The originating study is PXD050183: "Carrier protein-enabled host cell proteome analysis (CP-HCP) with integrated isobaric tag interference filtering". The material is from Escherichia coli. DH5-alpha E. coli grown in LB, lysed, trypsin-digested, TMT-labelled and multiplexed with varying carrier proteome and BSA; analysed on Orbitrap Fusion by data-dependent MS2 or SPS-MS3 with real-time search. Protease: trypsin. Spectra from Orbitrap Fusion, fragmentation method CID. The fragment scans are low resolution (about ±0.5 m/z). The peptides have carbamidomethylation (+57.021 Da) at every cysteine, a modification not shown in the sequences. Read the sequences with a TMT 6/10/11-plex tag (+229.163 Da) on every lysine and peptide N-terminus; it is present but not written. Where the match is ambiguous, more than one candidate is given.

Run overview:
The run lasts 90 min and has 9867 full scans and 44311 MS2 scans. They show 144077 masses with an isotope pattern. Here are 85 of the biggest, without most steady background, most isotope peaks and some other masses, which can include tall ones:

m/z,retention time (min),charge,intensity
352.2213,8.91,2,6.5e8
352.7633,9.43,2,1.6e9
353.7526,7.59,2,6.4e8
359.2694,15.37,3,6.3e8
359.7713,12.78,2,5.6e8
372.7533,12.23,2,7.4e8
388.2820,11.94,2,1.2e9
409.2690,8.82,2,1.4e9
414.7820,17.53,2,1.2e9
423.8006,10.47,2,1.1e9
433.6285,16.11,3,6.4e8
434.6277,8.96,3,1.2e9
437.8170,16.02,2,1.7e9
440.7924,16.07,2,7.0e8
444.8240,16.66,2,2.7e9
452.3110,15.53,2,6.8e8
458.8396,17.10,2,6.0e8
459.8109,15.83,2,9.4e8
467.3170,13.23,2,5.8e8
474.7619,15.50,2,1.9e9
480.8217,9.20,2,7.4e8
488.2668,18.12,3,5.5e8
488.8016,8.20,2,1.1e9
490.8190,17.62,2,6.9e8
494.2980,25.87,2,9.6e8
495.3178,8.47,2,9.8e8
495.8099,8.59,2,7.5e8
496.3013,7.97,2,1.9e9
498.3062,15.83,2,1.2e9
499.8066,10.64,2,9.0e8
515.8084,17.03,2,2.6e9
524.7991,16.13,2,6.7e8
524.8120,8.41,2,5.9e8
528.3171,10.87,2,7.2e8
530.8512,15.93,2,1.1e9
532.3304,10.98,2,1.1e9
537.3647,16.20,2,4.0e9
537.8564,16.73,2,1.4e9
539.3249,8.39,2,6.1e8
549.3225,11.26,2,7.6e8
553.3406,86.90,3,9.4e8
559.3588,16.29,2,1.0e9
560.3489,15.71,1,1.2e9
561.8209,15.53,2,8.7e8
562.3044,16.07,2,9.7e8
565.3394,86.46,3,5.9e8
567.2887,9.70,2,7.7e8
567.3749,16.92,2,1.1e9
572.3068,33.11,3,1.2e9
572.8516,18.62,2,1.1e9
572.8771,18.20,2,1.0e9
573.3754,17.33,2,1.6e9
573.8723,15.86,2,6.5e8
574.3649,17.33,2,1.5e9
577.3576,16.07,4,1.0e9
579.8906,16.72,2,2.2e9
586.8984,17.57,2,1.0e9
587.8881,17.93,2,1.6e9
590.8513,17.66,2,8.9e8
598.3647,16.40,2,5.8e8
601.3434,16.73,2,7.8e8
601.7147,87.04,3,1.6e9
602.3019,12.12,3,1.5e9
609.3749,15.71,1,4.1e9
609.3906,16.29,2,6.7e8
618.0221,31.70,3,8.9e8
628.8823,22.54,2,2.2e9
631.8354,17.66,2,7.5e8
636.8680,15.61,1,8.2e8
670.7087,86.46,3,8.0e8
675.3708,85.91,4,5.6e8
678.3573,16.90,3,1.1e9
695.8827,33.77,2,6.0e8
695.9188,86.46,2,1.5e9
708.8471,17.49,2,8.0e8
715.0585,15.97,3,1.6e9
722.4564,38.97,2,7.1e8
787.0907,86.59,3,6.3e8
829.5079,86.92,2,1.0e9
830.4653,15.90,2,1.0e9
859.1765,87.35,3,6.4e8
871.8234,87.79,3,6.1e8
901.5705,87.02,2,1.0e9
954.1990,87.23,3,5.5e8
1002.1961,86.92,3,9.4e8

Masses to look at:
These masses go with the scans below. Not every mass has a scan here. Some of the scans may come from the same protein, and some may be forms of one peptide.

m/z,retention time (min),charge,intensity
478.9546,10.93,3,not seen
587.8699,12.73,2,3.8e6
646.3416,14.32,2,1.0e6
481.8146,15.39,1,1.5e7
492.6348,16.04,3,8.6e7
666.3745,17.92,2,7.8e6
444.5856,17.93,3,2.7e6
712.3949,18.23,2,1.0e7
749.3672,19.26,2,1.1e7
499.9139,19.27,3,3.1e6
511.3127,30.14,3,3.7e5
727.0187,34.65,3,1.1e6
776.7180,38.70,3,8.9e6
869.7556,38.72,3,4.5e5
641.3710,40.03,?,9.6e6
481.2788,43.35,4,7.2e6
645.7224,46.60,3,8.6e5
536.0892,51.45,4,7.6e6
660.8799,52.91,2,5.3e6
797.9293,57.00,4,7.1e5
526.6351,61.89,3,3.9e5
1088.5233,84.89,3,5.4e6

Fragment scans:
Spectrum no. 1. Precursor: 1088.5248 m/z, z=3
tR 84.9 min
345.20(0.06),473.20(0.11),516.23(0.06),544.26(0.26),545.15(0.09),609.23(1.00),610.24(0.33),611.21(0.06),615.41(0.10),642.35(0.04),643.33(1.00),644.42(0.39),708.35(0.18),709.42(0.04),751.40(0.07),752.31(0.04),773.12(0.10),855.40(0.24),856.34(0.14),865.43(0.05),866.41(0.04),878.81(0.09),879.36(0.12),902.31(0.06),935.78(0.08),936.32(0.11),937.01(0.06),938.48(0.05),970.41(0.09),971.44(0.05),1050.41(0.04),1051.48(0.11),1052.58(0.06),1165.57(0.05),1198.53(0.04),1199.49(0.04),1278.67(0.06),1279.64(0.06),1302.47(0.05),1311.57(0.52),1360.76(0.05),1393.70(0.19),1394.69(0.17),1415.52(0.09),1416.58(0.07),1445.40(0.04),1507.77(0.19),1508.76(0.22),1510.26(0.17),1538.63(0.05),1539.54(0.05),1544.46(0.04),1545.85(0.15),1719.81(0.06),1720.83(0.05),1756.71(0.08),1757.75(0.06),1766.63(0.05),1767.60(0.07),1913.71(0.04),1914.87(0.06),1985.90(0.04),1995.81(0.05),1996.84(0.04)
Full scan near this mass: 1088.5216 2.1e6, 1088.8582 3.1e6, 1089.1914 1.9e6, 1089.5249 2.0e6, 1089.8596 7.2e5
Ranked matches: {"DQAVPPTINLDNPDEGCDLDFVPHEAR": "near certain"}
Protein: 3-oxoacyl-[acyl-carrier-protein] synthase 2 (fabF, P0AAI7)
Labelled peaks: y5 at 609.23 | y6 at 708.35 | y7 at 855.40 | y8 at 970.41 | y10 at 1198.53 | y12 at 1415.52 | y13^2 at 773.12 | y15 at 1756.71 | y15^2 at 879.36 | y16^2 at 936.32 | y17 at 1985.90 | y18^2 at 1050.41 | y23^2 at 1311.57 | y24^2 at 1360.76 | b1 at 345.20 | b2 at 473.20 | b3 at 544.26 | b4 at 643.33 | b7 at 938.48 | b8 at 1051.48 | b9 at 1165.57 | b10 at 1278.67 | b11 at 1393.70 | b12 at 1507.77 | b14 at 1719.81 | b24^2 at 1445.40 | a3 at 516.23 | a4 at 615.41 | b3 iso1 at 545.15 | y5 iso1 at 610.24 | b4 iso1 at 644.42 | y6 iso1 at 709.42 | y7 iso1 at 856.34 | y8 iso1 at 971.44 | b8 iso1 at 1052.58 | b11 iso1 at 1394.69 | y12 iso1 at 1416.58 | b12 iso1 at 1508.76 | b14 iso1 at 1720.83 | y15 iso1 at 1757.75

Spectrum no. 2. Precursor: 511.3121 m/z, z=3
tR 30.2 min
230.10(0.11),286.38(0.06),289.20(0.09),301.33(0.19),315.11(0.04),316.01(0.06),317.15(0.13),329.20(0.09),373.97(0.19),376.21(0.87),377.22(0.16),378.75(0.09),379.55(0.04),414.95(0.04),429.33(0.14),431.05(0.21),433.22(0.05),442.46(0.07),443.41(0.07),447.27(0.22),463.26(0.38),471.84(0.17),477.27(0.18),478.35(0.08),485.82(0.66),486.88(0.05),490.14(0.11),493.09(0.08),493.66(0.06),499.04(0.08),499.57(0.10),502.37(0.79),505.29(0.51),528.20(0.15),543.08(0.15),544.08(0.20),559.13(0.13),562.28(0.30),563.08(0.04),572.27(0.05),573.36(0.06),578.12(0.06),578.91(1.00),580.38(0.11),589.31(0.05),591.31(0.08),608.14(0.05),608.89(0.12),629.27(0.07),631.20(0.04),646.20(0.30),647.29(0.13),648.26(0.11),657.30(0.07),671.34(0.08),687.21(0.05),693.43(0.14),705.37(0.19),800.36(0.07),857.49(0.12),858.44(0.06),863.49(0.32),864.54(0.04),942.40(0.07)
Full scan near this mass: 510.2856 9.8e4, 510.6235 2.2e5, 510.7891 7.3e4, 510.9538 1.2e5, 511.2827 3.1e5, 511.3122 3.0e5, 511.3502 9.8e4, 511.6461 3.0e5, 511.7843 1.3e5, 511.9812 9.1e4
Ranked matches: {"NALEVEGLTK": "very likely"}
Protein: Probable ATP-binding protein YbiT (ybiT, P0A9U5)
Labelled peaks: y1 at 376.21 | y2 at 477.27 | y7^2 at 502.37 | y8^2 at 559.13 | b4 at 657.30 | b5^2 at 378.75 | b6^2 at 443.41 | b7 at 942.40 | b7^2 at 471.84 | b9^2 at 578.91 | y3-H2O at 572.27 | y3-NH3 at 573.36 | y6-H2O^2 at 429.33 | b3 or b8^2 at 528.20 | p-H2O^3 at 505.29 | y1 iso1 at 377.22 | y2 iso1 at 478.35

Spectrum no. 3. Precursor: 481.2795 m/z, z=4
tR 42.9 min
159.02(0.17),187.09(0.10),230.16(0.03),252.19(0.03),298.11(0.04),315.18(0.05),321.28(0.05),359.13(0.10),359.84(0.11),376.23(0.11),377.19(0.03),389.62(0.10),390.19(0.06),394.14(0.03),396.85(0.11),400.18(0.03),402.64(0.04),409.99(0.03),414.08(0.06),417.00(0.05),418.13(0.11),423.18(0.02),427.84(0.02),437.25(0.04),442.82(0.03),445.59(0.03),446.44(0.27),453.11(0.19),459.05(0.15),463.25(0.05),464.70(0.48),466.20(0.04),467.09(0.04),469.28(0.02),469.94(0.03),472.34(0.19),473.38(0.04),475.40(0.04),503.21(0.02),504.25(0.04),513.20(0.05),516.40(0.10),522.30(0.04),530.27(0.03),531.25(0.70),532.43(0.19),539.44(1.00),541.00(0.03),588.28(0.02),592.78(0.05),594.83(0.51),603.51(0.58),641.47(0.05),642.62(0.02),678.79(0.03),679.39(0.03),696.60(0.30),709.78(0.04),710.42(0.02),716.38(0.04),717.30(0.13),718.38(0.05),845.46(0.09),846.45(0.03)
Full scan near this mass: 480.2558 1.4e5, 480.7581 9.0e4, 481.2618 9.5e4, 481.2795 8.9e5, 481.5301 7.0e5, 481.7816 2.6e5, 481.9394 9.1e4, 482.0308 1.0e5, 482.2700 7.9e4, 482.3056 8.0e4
Ranked matches: {"TSIWQWIHHQK": "near certain"}
Protein: Malate synthase A (aceB, P08997)
Labelled peaks: y1 at 376.23 | y2 at 504.25 | y4^2 at 389.62 | y5^2 at 446.44 | y6^2 at 539.44 | y6^3 at 359.84 | y7^2 at 603.51 | y8^2 at 696.60 | y8^3 at 464.70 | b2 at 418.13 | b3 at 531.25 | b4 at 717.30 | b5 at 845.46 | b5^2 at 423.18 | b9^2 at 709.78 | b2-H2O at 400.18 | y1-NH3 or b4^2 at 359.13 | b6^2 or b10^3 at 516.40 | imm. W at 159.02 | y1 iso1 at 377.19 | b3 iso1 at 532.43 | b4 iso1 at 718.38 | b5 iso1 at 846.45

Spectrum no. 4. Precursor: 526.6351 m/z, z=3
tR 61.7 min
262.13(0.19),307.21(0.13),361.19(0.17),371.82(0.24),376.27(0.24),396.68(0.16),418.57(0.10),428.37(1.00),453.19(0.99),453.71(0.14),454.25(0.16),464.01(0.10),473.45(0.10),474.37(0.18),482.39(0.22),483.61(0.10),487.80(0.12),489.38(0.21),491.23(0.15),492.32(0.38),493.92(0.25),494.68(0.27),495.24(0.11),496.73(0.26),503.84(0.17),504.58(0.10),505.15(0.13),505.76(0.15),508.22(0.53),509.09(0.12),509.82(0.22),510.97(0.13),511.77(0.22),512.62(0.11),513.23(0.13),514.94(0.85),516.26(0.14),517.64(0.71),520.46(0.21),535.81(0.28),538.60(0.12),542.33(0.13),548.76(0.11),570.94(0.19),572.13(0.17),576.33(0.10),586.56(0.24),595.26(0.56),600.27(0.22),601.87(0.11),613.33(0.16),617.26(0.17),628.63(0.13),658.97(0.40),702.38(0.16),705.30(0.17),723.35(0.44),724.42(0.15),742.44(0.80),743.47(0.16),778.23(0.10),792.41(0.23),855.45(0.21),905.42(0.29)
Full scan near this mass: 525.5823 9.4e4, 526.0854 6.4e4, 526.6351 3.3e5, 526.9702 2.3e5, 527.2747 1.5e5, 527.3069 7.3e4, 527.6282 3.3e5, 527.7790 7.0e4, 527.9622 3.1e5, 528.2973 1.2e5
Ranked matches: {"AQIAELQSFVSR": "near certain"}
Protein: Probable ATP-binding protein YbiT (ybiT, P0A9U5)
Labelled peaks: y2 at 262.13 | y3 at 361.19 | y4 at 508.22 | y5 at 595.26 | y6 at 723.35 | b3 at 542.33 | b4 at 613.33 | b5 at 742.44 | b6 at 855.45 | b6^2 at 428.37 | b7^2 at 492.32 | b8^2 at 535.81 | b10^2 at 658.97 | b11^2 at 702.38 | y4-NH3 at 491.23 | y4 iso1 at 509.09 | b5 iso1 at 743.47

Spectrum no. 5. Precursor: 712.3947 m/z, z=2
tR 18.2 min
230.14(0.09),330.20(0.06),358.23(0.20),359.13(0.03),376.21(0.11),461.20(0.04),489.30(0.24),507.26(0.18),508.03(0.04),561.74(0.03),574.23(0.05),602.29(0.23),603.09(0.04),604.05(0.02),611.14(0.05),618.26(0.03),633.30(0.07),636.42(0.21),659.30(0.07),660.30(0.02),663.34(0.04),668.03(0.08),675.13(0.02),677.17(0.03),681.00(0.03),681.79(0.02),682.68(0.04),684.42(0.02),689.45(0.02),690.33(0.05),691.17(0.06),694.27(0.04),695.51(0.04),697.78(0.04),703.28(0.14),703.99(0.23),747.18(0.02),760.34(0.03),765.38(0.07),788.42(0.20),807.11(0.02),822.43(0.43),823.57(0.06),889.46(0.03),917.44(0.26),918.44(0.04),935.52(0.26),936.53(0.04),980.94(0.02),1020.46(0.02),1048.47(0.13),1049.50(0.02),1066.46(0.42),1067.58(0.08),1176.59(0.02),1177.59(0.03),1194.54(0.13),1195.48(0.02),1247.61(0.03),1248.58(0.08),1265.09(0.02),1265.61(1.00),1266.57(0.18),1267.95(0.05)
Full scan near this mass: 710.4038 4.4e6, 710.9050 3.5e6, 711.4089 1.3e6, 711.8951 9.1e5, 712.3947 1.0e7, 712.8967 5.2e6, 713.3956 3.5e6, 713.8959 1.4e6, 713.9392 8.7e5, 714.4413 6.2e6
Ranked matches: {"QMLGEEMK": "near certain"}
Protein: Malate synthase A (aceB, P08997)
Labelled peaks: y1 at 376.21 | y2 at 507.26 | y3 at 636.42 | y4 at 765.38 | y5 at 822.43 | y6 at 935.52 | y7 at 1066.46 | b1 at 358.23 | b3 at 602.29 | b4 at 659.30 | b5 at 788.42 | b6 at 917.44 | b7 at 1048.47 | y3-H2O at 618.26 | a1 at 330.20 | a2 at 461.20 | a6 at 889.46 | b2 or y2-H2O at 489.30 | p-H2O^2 at 703.28 | b3 iso1 at 603.09 | b4 iso1 at 660.30 | y5 iso1 at 823.57 | y6 iso1 at 936.53 | y7 iso1 at 1067.58

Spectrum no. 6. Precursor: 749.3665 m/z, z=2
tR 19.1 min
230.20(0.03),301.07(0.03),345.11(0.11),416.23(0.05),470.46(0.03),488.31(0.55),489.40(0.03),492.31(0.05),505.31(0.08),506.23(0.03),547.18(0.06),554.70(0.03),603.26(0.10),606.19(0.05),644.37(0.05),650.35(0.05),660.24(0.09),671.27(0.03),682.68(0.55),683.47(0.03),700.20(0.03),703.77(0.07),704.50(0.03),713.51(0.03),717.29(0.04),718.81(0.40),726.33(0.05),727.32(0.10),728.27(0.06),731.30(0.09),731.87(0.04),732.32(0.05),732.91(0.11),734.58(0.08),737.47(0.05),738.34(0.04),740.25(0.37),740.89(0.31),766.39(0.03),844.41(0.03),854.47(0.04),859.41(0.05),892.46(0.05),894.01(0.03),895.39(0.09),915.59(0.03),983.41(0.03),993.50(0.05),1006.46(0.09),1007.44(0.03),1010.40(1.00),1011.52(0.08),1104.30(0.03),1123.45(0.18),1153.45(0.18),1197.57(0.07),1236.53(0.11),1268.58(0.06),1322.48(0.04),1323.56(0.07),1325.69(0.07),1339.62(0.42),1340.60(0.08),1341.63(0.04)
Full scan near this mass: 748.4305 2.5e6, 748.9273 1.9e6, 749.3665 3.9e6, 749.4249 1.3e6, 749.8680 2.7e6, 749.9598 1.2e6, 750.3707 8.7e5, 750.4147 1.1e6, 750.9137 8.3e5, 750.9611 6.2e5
Ranked matches: {"DFNCEDIISR": "near certain"}
Protein: 3-oxoacyl-[acyl-carrier-protein] synthase 2 (fabF, P0AAI7)
Labelled peaks: y4 at 488.31 | y5 at 603.26 | y7 at 892.46 | y8 at 1006.46 | y9 at 1153.45 | b1 at 345.11 | b2 at 492.31 | b3 at 606.19 | b4 at 766.39 | b5 at 895.39 | b6 at 1010.40 | b7 at 1123.45 | b8 at 1236.53 | b9 at 1323.56 | p-H2O^2 at 740.25 | y4 iso1 at 489.40 | y8 iso1 at 1007.44 | b6 iso1 at 1011.52

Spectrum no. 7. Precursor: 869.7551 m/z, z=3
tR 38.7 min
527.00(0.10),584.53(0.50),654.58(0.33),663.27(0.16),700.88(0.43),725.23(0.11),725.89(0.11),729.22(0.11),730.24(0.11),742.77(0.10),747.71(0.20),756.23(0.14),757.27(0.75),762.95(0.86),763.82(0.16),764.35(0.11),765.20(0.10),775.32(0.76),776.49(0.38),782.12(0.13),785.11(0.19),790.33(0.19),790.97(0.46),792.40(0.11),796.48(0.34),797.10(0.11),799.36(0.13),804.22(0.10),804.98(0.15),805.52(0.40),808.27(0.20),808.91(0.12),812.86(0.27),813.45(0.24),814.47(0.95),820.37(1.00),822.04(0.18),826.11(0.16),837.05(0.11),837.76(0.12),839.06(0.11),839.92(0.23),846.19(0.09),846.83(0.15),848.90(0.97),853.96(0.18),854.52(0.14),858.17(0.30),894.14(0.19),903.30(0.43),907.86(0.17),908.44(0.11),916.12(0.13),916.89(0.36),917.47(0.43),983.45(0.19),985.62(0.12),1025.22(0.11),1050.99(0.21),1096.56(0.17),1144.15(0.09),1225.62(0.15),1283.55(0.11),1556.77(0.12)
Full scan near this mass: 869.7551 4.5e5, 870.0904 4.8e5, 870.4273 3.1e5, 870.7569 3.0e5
Ranked matches: {"SLEANNGHDGTWIAHPGLADTAM": "near certain"}
Protein: Malate synthase A (aceB, P08997)
Labelled peaks: y8 at 775.32 | y10 at 983.45 | y11 at 1096.56 | y16^2 at 846.83 | y20^2 at 1025.22 | b8^2 at 527.00 | b9^2 at 584.53 | b12^2 at 756.23 | b13^2 at 812.86 | b14^2 at 848.90 | b15^2 at 916.89 | b18^2 at 1050.99 | b18^3 at 700.88 | b20^3 at 762.95 | b21^3 at 796.48 | b22^3 at 820.37 | b11^2 or b17^3 at 663.27 | y8 iso1 at 776.49

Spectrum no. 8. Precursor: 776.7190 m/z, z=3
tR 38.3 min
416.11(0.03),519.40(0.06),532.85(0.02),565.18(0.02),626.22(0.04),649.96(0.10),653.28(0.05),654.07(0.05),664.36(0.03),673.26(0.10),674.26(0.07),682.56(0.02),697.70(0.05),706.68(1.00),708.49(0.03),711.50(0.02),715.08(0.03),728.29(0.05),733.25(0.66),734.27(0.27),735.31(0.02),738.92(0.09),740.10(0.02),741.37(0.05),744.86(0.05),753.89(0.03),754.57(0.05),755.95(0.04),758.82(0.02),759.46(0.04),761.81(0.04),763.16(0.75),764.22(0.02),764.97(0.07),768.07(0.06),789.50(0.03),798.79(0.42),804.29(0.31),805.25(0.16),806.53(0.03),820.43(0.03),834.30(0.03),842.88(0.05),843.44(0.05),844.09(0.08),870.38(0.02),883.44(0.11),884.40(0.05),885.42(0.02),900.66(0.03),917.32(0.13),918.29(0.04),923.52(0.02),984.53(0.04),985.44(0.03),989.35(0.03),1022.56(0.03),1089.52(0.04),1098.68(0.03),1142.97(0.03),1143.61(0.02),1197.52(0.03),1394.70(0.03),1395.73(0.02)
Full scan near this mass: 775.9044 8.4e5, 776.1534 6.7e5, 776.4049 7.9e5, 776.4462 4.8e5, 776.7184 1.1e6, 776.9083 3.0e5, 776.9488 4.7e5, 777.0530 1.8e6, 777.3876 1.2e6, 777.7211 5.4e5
Ranked matches: {"EQDAPITADQLLAPCDGER": "very likely"}
Protein: Malate synthase A (aceB, P08997)
Labelled peaks: y6 at 733.25 | y7 at 804.29 | y8 at 917.32 | b4 at 673.26 | b6 at 883.44 | b7 at 984.53 | b10^2 at 649.96 | b11^2 at 706.68 | b12^2 at 763.16 | b13^2 at 798.79 | b11-NH3 at 1394.70 | y6 iso1 at 734.27 | y7 iso1 at 805.25 | b6 iso1 at 884.40 | y8 iso1 at 918.29 | b11-NH3 iso1 at 1395.73

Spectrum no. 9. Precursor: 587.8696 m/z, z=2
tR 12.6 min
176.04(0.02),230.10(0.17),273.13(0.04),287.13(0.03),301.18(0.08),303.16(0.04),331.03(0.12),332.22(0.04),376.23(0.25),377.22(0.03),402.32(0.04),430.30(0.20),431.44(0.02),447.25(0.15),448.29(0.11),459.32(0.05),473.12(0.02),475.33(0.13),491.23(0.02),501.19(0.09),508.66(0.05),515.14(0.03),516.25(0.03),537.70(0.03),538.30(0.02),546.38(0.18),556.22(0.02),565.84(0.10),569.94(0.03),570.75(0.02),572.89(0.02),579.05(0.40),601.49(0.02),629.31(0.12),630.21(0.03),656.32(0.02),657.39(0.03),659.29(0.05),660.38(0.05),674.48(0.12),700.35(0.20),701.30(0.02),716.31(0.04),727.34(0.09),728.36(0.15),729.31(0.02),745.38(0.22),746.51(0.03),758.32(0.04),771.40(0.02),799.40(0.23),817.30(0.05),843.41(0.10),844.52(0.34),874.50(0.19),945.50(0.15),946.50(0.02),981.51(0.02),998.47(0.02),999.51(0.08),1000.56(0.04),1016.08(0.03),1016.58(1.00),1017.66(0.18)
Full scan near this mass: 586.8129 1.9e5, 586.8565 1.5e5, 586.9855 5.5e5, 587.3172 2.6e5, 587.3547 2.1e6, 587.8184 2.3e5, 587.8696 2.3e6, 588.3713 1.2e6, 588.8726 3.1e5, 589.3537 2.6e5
Ranked matches: {"AEAQAVK": "near certain"}
Protein: 3-oxoacyl-[acyl-carrier-protein] synthase 2 (fabF, P0AAI7)
Labelled peaks: y1 at 376.23 | y2 at 475.33 | y3 at 546.38 | y4 at 674.48 | y5 at 745.38 | y6 at 874.50 | b1 at 301.18 | b2 at 430.30 | b3 at 501.19 | b4 at 629.31 | b5 at 700.35 | b6 at 799.40 | y4-H2O at 656.32 | y4-NH3 at 657.39 | y5-NH3 at 728.36 | a1 at 273.13 | a2 at 402.32 | a6 at 771.40 | p-H2O^2 at 579.05 | y1 iso1 at 377.22 | b2 iso1 at 431.44 | b4 iso1 at 630.21 | b5 iso1 at 701.30 | y5-NH3 iso1 at 729.31 | y5 iso1 at 746.51

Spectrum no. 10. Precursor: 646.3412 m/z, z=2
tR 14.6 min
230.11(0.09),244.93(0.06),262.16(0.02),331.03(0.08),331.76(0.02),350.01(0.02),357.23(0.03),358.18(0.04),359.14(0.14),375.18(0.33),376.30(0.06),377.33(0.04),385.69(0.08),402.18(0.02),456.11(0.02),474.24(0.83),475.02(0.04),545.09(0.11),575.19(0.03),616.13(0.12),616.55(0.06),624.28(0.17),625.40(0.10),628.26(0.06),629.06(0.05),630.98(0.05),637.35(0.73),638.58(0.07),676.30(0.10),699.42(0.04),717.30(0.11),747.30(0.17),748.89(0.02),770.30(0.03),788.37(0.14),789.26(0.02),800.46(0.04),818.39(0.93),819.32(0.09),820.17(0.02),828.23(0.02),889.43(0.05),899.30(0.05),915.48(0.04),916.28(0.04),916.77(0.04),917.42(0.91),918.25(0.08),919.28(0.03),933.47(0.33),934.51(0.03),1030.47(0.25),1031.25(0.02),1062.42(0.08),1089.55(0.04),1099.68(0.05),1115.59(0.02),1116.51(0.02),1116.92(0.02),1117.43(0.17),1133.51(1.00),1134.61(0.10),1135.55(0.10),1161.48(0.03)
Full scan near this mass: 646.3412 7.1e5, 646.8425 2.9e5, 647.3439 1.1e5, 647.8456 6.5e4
Ranked matches: {"EDAATAEISR": "near certain"}
Protein: Malate synthase A (aceB, P08997)
Labelled peaks: y2 at 262.16 | y3 at 375.18 | y5 at 575.19 | y6 at 676.30 | y7 at 747.30 | y8 at 818.39 | y9 at 933.47 | b1 at 359.14 | b2 at 474.24 | b3 at 545.09 | b4 at 616.13 | b5 at 717.30 | b6 at 788.37 | b7 at 917.42 | b8 at 1030.47 | b9 at 1117.43 | y3-H2O at 357.23 | y3-NH3 at 358.18 | y8-H2O at 800.46 | y9-H2O at 915.48 | y9-NH3 at 916.28 | b2-H2O at 456.11 | b5-H2O at 699.42 | b6-H2O at 770.30 | b7-H2O at 899.30 | a7 at 889.43 | a9 at 1089.55 | p-H2O^2 at 637.35 | y3 iso1 at 376.30 | b6 iso1 at 789.26 | y8 iso1 at 819.32 | b7 iso1 at 918.25 | y9 iso1 at 934.51

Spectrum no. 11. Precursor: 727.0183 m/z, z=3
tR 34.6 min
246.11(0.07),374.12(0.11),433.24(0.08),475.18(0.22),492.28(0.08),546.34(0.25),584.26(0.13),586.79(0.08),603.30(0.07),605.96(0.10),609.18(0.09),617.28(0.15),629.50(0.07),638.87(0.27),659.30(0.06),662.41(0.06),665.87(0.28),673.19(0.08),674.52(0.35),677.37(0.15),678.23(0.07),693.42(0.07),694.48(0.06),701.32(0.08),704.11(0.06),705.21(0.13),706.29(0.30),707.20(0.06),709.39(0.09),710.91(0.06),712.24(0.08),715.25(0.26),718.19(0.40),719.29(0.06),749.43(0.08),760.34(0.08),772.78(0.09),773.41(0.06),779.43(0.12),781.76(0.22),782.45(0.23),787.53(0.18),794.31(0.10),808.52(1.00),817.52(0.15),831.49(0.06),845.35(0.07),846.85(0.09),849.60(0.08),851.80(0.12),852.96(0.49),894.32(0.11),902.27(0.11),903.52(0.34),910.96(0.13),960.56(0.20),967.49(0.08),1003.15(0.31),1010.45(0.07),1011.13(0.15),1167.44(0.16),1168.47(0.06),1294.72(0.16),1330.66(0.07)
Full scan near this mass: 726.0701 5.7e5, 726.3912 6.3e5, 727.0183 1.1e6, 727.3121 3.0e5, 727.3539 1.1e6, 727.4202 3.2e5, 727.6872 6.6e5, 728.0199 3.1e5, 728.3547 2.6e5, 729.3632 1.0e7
Ranked matches: {"VYPGNYDEYMTAATQAR": "near certain"}
Protein: Probable ATP-binding protein YbiT (ybiT, P0A9U5)
Labelled peaks: y2 at 246.11 | y3 at 374.12 | y4 at 475.18 | y5 at 546.34 | y6 at 617.28 | y7 at 718.19 | b2 at 492.28 | b5 at 760.34 | b8 at 1167.44 | b8^2 at 584.26 | b9 at 1330.66 | b9^2 at 665.87 | b11^2 at 781.76 | b12^2 at 817.52 | b13^2 at 852.96 | b14^2 at 903.52 | b15^2 at 967.49 | b16^2 at 1003.15 | b11-H2O^2 at 772.78 | b12-H2O^2 at 808.52 | b14-H2O^2 at 894.32 | a7 at 1010.45 | y7-NH3 or y12-H2O^2 at 701.32 | y7 iso1 at 719.29 | b8 iso1 at 1168.47

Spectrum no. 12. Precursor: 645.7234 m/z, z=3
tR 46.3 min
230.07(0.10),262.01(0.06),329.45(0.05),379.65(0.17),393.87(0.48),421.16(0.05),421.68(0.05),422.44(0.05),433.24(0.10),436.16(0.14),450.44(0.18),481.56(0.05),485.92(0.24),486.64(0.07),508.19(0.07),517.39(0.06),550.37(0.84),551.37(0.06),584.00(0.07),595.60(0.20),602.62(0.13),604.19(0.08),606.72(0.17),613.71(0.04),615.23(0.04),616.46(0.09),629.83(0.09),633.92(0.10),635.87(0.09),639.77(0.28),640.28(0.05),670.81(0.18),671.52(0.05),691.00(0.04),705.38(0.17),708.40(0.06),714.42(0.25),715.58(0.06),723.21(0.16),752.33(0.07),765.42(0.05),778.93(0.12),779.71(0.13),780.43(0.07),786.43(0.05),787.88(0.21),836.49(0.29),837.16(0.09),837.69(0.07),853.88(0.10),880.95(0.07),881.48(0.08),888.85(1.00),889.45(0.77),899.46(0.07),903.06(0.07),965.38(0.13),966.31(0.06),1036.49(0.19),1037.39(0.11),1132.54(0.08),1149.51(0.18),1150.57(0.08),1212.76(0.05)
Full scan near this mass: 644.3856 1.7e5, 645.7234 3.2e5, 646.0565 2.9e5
Against scan 4, the neutral mass is about 357.26 Da heavier. Recurring here: that scan's y2, y4 and y6. Shifted by that mass, divided by the ion's charge: that scan's b3 to 899.46 (b4 here), b6 to 1212.76 (b7 here), b6^2 to 606.72 (b7^2 here), b7^2 to 670.81 (b8^2 here), b8^2 to 714.42 (b9^2 here).
Ranked matches: {"KAQIAELQSFVSR": "near certain"}
Protein: Probable ATP-binding protein YbiT (ybiT, P0A9U5)
Labelled peaks: y2 at 262.01 | y4 at 508.19 | y6 at 723.21 | y7 at 836.49 | y8 at 965.38 | y9 at 1036.49 | y10 at 1149.51 | b3 at 786.43 | b3^2 at 393.87 | b4 at 899.46 | b4^2 at 450.44 | b5^2 at 485.92 | b6^2 at 550.37 | b7 at 1212.76 | b7^2 at 606.72 | b8^2 at 670.81 | b9^2 at 714.42 | b10^2 at 787.88 | b12^2 at 880.95 | y10-NH3 at 1132.54 | b10-H2O^2 at 778.93 | b9-H2O^2 or y6-H2O at 705.38 | y8 iso1 at 966.31 | y9 iso1 at 1037.39 | y10 iso1 at 1150.57

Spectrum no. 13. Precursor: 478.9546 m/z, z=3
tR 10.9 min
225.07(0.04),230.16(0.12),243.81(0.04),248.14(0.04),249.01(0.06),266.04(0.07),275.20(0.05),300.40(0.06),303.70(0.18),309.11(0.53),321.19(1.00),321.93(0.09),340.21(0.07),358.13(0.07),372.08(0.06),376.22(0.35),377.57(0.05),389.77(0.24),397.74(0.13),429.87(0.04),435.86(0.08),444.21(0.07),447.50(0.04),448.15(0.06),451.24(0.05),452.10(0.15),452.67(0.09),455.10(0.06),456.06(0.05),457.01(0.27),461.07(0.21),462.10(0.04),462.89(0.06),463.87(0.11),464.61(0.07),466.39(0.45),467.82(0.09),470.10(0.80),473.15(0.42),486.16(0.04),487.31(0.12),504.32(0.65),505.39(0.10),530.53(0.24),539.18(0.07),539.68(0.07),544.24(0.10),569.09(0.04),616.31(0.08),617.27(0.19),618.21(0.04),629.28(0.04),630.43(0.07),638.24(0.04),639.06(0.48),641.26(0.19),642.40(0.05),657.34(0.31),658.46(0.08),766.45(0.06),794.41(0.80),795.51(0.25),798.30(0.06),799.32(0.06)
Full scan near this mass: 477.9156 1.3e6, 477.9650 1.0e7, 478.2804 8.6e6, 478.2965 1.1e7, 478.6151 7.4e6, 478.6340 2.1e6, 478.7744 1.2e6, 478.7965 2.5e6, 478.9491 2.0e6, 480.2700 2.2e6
Relative to scan 3, the neutral mass is about 487.25 Da lighter. The peaks in common include scan 3's y1, y2 and y4^2. Moved by the same mass, divided by the ion's charge: scan 3's b9^2 to 466.39 (b5^2 here).
Ranked matches: {"QWIHHQK": "near certain"}
Protein: Malate synthase A (aceB, P08997)
Labelled peaks: y1 at 376.22 | y2 at 504.32 | y3 at 641.26 | y3^2 at 321.19 | y4^2 at 389.77 | b2 at 544.24 | b3 at 657.34 | b4 at 794.41 | b4^2 at 397.74 | b5^2 at 466.39 | b6^2 at 530.53 | y2-NH3 at 487.31 | p-H2O^3 at 473.15 | y2 iso1 at 505.39 | y3 iso1 at 642.40 | b3 iso1 at 658.46 | b4 iso1 at 795.51

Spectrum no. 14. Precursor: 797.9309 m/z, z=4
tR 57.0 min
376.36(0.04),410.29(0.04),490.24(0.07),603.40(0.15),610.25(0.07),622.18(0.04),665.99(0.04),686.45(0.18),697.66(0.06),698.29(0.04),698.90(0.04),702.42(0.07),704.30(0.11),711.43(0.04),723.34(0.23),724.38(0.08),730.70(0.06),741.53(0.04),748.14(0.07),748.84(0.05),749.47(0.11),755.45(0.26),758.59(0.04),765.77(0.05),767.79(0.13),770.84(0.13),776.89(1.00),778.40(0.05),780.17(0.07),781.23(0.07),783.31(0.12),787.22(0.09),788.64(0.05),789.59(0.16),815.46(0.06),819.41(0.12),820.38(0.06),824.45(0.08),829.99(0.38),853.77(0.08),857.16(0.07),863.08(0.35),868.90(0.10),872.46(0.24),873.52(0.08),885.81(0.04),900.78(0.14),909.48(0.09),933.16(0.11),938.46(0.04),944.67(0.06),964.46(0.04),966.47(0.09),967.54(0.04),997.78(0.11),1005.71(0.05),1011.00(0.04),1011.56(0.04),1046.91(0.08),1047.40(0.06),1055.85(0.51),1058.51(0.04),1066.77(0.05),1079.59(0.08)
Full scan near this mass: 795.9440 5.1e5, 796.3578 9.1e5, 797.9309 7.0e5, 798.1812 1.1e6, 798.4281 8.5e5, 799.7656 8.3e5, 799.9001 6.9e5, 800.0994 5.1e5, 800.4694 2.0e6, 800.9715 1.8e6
Ranked matches: {"AMGGMAAFIPSKDEEHNNQVLNK": "near certain"}
Protein: Malate synthase A (aceB, P08997)
Labelled peaks: y1 at 376.36 | y2 at 490.24 | y3 at 603.40 | y4 at 702.42 | y6 at 944.67 | y7 at 1058.51 | y14^2 at 1055.85 | y14^3 at 704.30 | b7 at 819.41 | b8 at 966.47 | b9 at 1079.59 | b13^2 at 868.90 | b14^2 at 933.16 | b15^2 at 997.78 | b18^3 at 787.22 | b19^3 at 829.99 | b20^3 at 863.08 | b21^3 or y20^3 at 900.78 | b7 iso1 at 820.38 | b8 iso1 at 967.54

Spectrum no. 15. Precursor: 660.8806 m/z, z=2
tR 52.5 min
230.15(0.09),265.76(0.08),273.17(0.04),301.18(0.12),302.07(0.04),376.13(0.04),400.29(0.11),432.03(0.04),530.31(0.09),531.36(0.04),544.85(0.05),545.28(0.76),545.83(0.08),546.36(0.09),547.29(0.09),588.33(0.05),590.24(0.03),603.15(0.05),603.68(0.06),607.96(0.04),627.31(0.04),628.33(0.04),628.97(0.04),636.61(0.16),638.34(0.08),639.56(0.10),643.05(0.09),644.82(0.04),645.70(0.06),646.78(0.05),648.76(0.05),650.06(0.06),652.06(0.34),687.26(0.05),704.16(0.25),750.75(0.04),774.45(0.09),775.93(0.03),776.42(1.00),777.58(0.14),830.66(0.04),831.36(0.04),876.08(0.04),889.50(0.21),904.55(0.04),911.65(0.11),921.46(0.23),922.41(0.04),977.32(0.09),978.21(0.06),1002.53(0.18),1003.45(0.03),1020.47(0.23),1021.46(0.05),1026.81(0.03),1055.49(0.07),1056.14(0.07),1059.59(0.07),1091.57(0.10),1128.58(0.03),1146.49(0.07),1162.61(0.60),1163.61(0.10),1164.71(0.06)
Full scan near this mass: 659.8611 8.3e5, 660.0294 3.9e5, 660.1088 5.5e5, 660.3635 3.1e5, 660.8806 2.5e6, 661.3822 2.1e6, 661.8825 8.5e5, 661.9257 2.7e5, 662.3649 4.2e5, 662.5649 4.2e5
Ranked matches: {"AVFNDILGSR": "near certain"}
Protein: Malate synthase A (aceB, P08997)
Labelled peaks: y5 at 545.28 | y7 at 774.45 | y8 at 921.46 | y9 at 1020.47 | b1 at 301.18 | b2 at 400.29 | b3 at 547.29 | b5 at 776.42 | b6 at 889.50 | b7 at 1002.53 | b8 at 1059.59 | b9 at 1146.49 | b3-NH3 at 530.31 | b9-H2O at 1128.58 | p-H2O^2 at 652.06 | b5 iso1 at 777.58 | y8 iso1 at 922.41 | y9 iso1 at 1021.46

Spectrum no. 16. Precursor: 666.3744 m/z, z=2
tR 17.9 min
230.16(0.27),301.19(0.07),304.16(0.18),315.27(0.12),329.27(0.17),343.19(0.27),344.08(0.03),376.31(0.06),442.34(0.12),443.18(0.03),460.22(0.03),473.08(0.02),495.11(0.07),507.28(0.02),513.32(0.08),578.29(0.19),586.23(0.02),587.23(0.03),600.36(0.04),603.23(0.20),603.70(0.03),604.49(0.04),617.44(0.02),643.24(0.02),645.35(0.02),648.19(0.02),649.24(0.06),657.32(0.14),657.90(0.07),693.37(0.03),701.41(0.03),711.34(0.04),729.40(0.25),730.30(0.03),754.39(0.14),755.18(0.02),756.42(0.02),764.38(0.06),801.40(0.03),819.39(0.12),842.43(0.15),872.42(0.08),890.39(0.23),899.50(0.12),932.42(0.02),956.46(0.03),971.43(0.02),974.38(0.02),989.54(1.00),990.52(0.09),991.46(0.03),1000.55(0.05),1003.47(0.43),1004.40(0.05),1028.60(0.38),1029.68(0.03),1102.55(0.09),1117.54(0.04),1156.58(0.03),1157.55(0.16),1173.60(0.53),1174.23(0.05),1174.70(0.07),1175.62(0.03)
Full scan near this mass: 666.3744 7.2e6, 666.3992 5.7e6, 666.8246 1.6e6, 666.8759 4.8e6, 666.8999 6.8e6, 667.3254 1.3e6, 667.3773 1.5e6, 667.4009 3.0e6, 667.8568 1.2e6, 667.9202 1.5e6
Ranked matches: {"VIASELGEER": "near certain"}
Protein: Malate synthase A (aceB, P08997)
Labelled peaks: y2 at 304.16 | y5 at 603.23 | y7 at 819.39 | y8 at 890.39 | y9 at 1003.47 | b1 at 329.27 | b2 at 442.34 | b3 at 513.32 | b4 at 600.36 | b5 at 729.40 | b6 at 842.43 | b7 at 899.50 | b8 at 1028.60 | b9 at 1157.55 | y4-NH3 at 473.08 | y5-NH3 at 586.23 | y7-H2O at 801.40 | y8-H2O at 872.42 | b5-H2O at 711.34 | a1 at 301.19 | a5 at 701.41 | a8 at 1000.55 | p-H2O^2 at 657.32 | b2 iso1 at 443.18 | b5 iso1 at 730.30 | y9 iso1 at 1004.40 | b8 iso1 at 1029.68

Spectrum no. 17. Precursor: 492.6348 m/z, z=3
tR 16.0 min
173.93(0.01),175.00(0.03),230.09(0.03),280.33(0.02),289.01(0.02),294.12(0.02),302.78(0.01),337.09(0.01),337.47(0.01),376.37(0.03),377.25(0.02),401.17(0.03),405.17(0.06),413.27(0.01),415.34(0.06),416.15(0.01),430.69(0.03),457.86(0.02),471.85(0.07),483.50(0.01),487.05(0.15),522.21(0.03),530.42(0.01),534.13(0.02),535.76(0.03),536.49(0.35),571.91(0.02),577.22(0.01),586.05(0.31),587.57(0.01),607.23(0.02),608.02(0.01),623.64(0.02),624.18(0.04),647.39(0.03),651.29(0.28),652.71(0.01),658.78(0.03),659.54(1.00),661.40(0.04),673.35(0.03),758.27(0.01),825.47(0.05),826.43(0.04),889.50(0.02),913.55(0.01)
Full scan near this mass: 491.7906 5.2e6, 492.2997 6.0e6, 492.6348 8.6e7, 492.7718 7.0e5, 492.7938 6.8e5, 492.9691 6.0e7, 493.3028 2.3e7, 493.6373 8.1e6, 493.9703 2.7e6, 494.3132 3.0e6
Ranked matches: {"KNQLEVMR": "near certain"}
Protein: Malate synthase A (aceB, P08997)
Labelled peaks: y1 at 175.00 | y3 at 405.17 | y4 at 534.13 | y5 at 647.39 | b3^2 at 415.34 | b4^2 at 471.85 | b5^2 at 536.49 | b6^2 at 586.05 | b7^2 at 651.29 | a2 at 673.35 | p-H2O^3 at 487.05

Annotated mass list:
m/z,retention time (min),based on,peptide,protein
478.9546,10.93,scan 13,QWIHHQK,aceB
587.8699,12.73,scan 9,AEAQAVK,fabF
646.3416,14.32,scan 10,EDAATAEISR,aceB
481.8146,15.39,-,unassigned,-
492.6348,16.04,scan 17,KNQLEVMR,aceB
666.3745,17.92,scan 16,VIASELGEER,aceB
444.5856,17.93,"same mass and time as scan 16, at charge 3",VIASELGEER,aceB
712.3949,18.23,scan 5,QMLGEEMK,aceB
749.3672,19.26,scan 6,DFNCEDIISR,fabF
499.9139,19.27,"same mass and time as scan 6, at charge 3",DFNCEDIISR,fabF
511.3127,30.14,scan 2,NALEVEGLTK,ybiT
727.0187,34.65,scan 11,VYPGNYDEYMTAATQAR,ybiT
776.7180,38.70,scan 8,EQDAPITADQLLAPCDGER,aceB
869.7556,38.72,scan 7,SLEANNGHDGTWIAHPGLADTAM,aceB
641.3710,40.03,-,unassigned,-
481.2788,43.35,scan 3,TSIWQWIHHQK,aceB
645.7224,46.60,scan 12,KAQIAELQSFVSR,ybiT
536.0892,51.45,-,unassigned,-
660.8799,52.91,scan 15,AVFNDILGSR,aceB
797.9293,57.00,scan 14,AMGGMAAFIPSKDEEHNNQVLNK,aceB
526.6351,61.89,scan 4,AQIAELQSFVSR,ybiT
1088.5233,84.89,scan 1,DQAVPPTINLDNPDEGCDLDFVPHEAR,fabF

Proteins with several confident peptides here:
- Scans 1, 6 and 9: 3 peptides of 3-oxoacyl-[acyl-carrier-protein] synthase 2 (fabF, P0AAI7). These scans cover residues 56-65, 314-320 and 360-386 of its 413 residues.
- Scans 2, 4, 11 and 12: 4 peptides of Probable ATP-binding protein YbiT (ybiT, P0A9U5). These scans cover residues 232-248, 259-271 and 318-327 of its 530 residues.
- Scans 3, 5, 7, 8, 10, 13, 14, 15, 16 and 17: 10 peptides of Malate synthase A (aceB, P08997). These scans cover residues 326-348, 354-413, 446-466 and 481-498 of its 533 residues.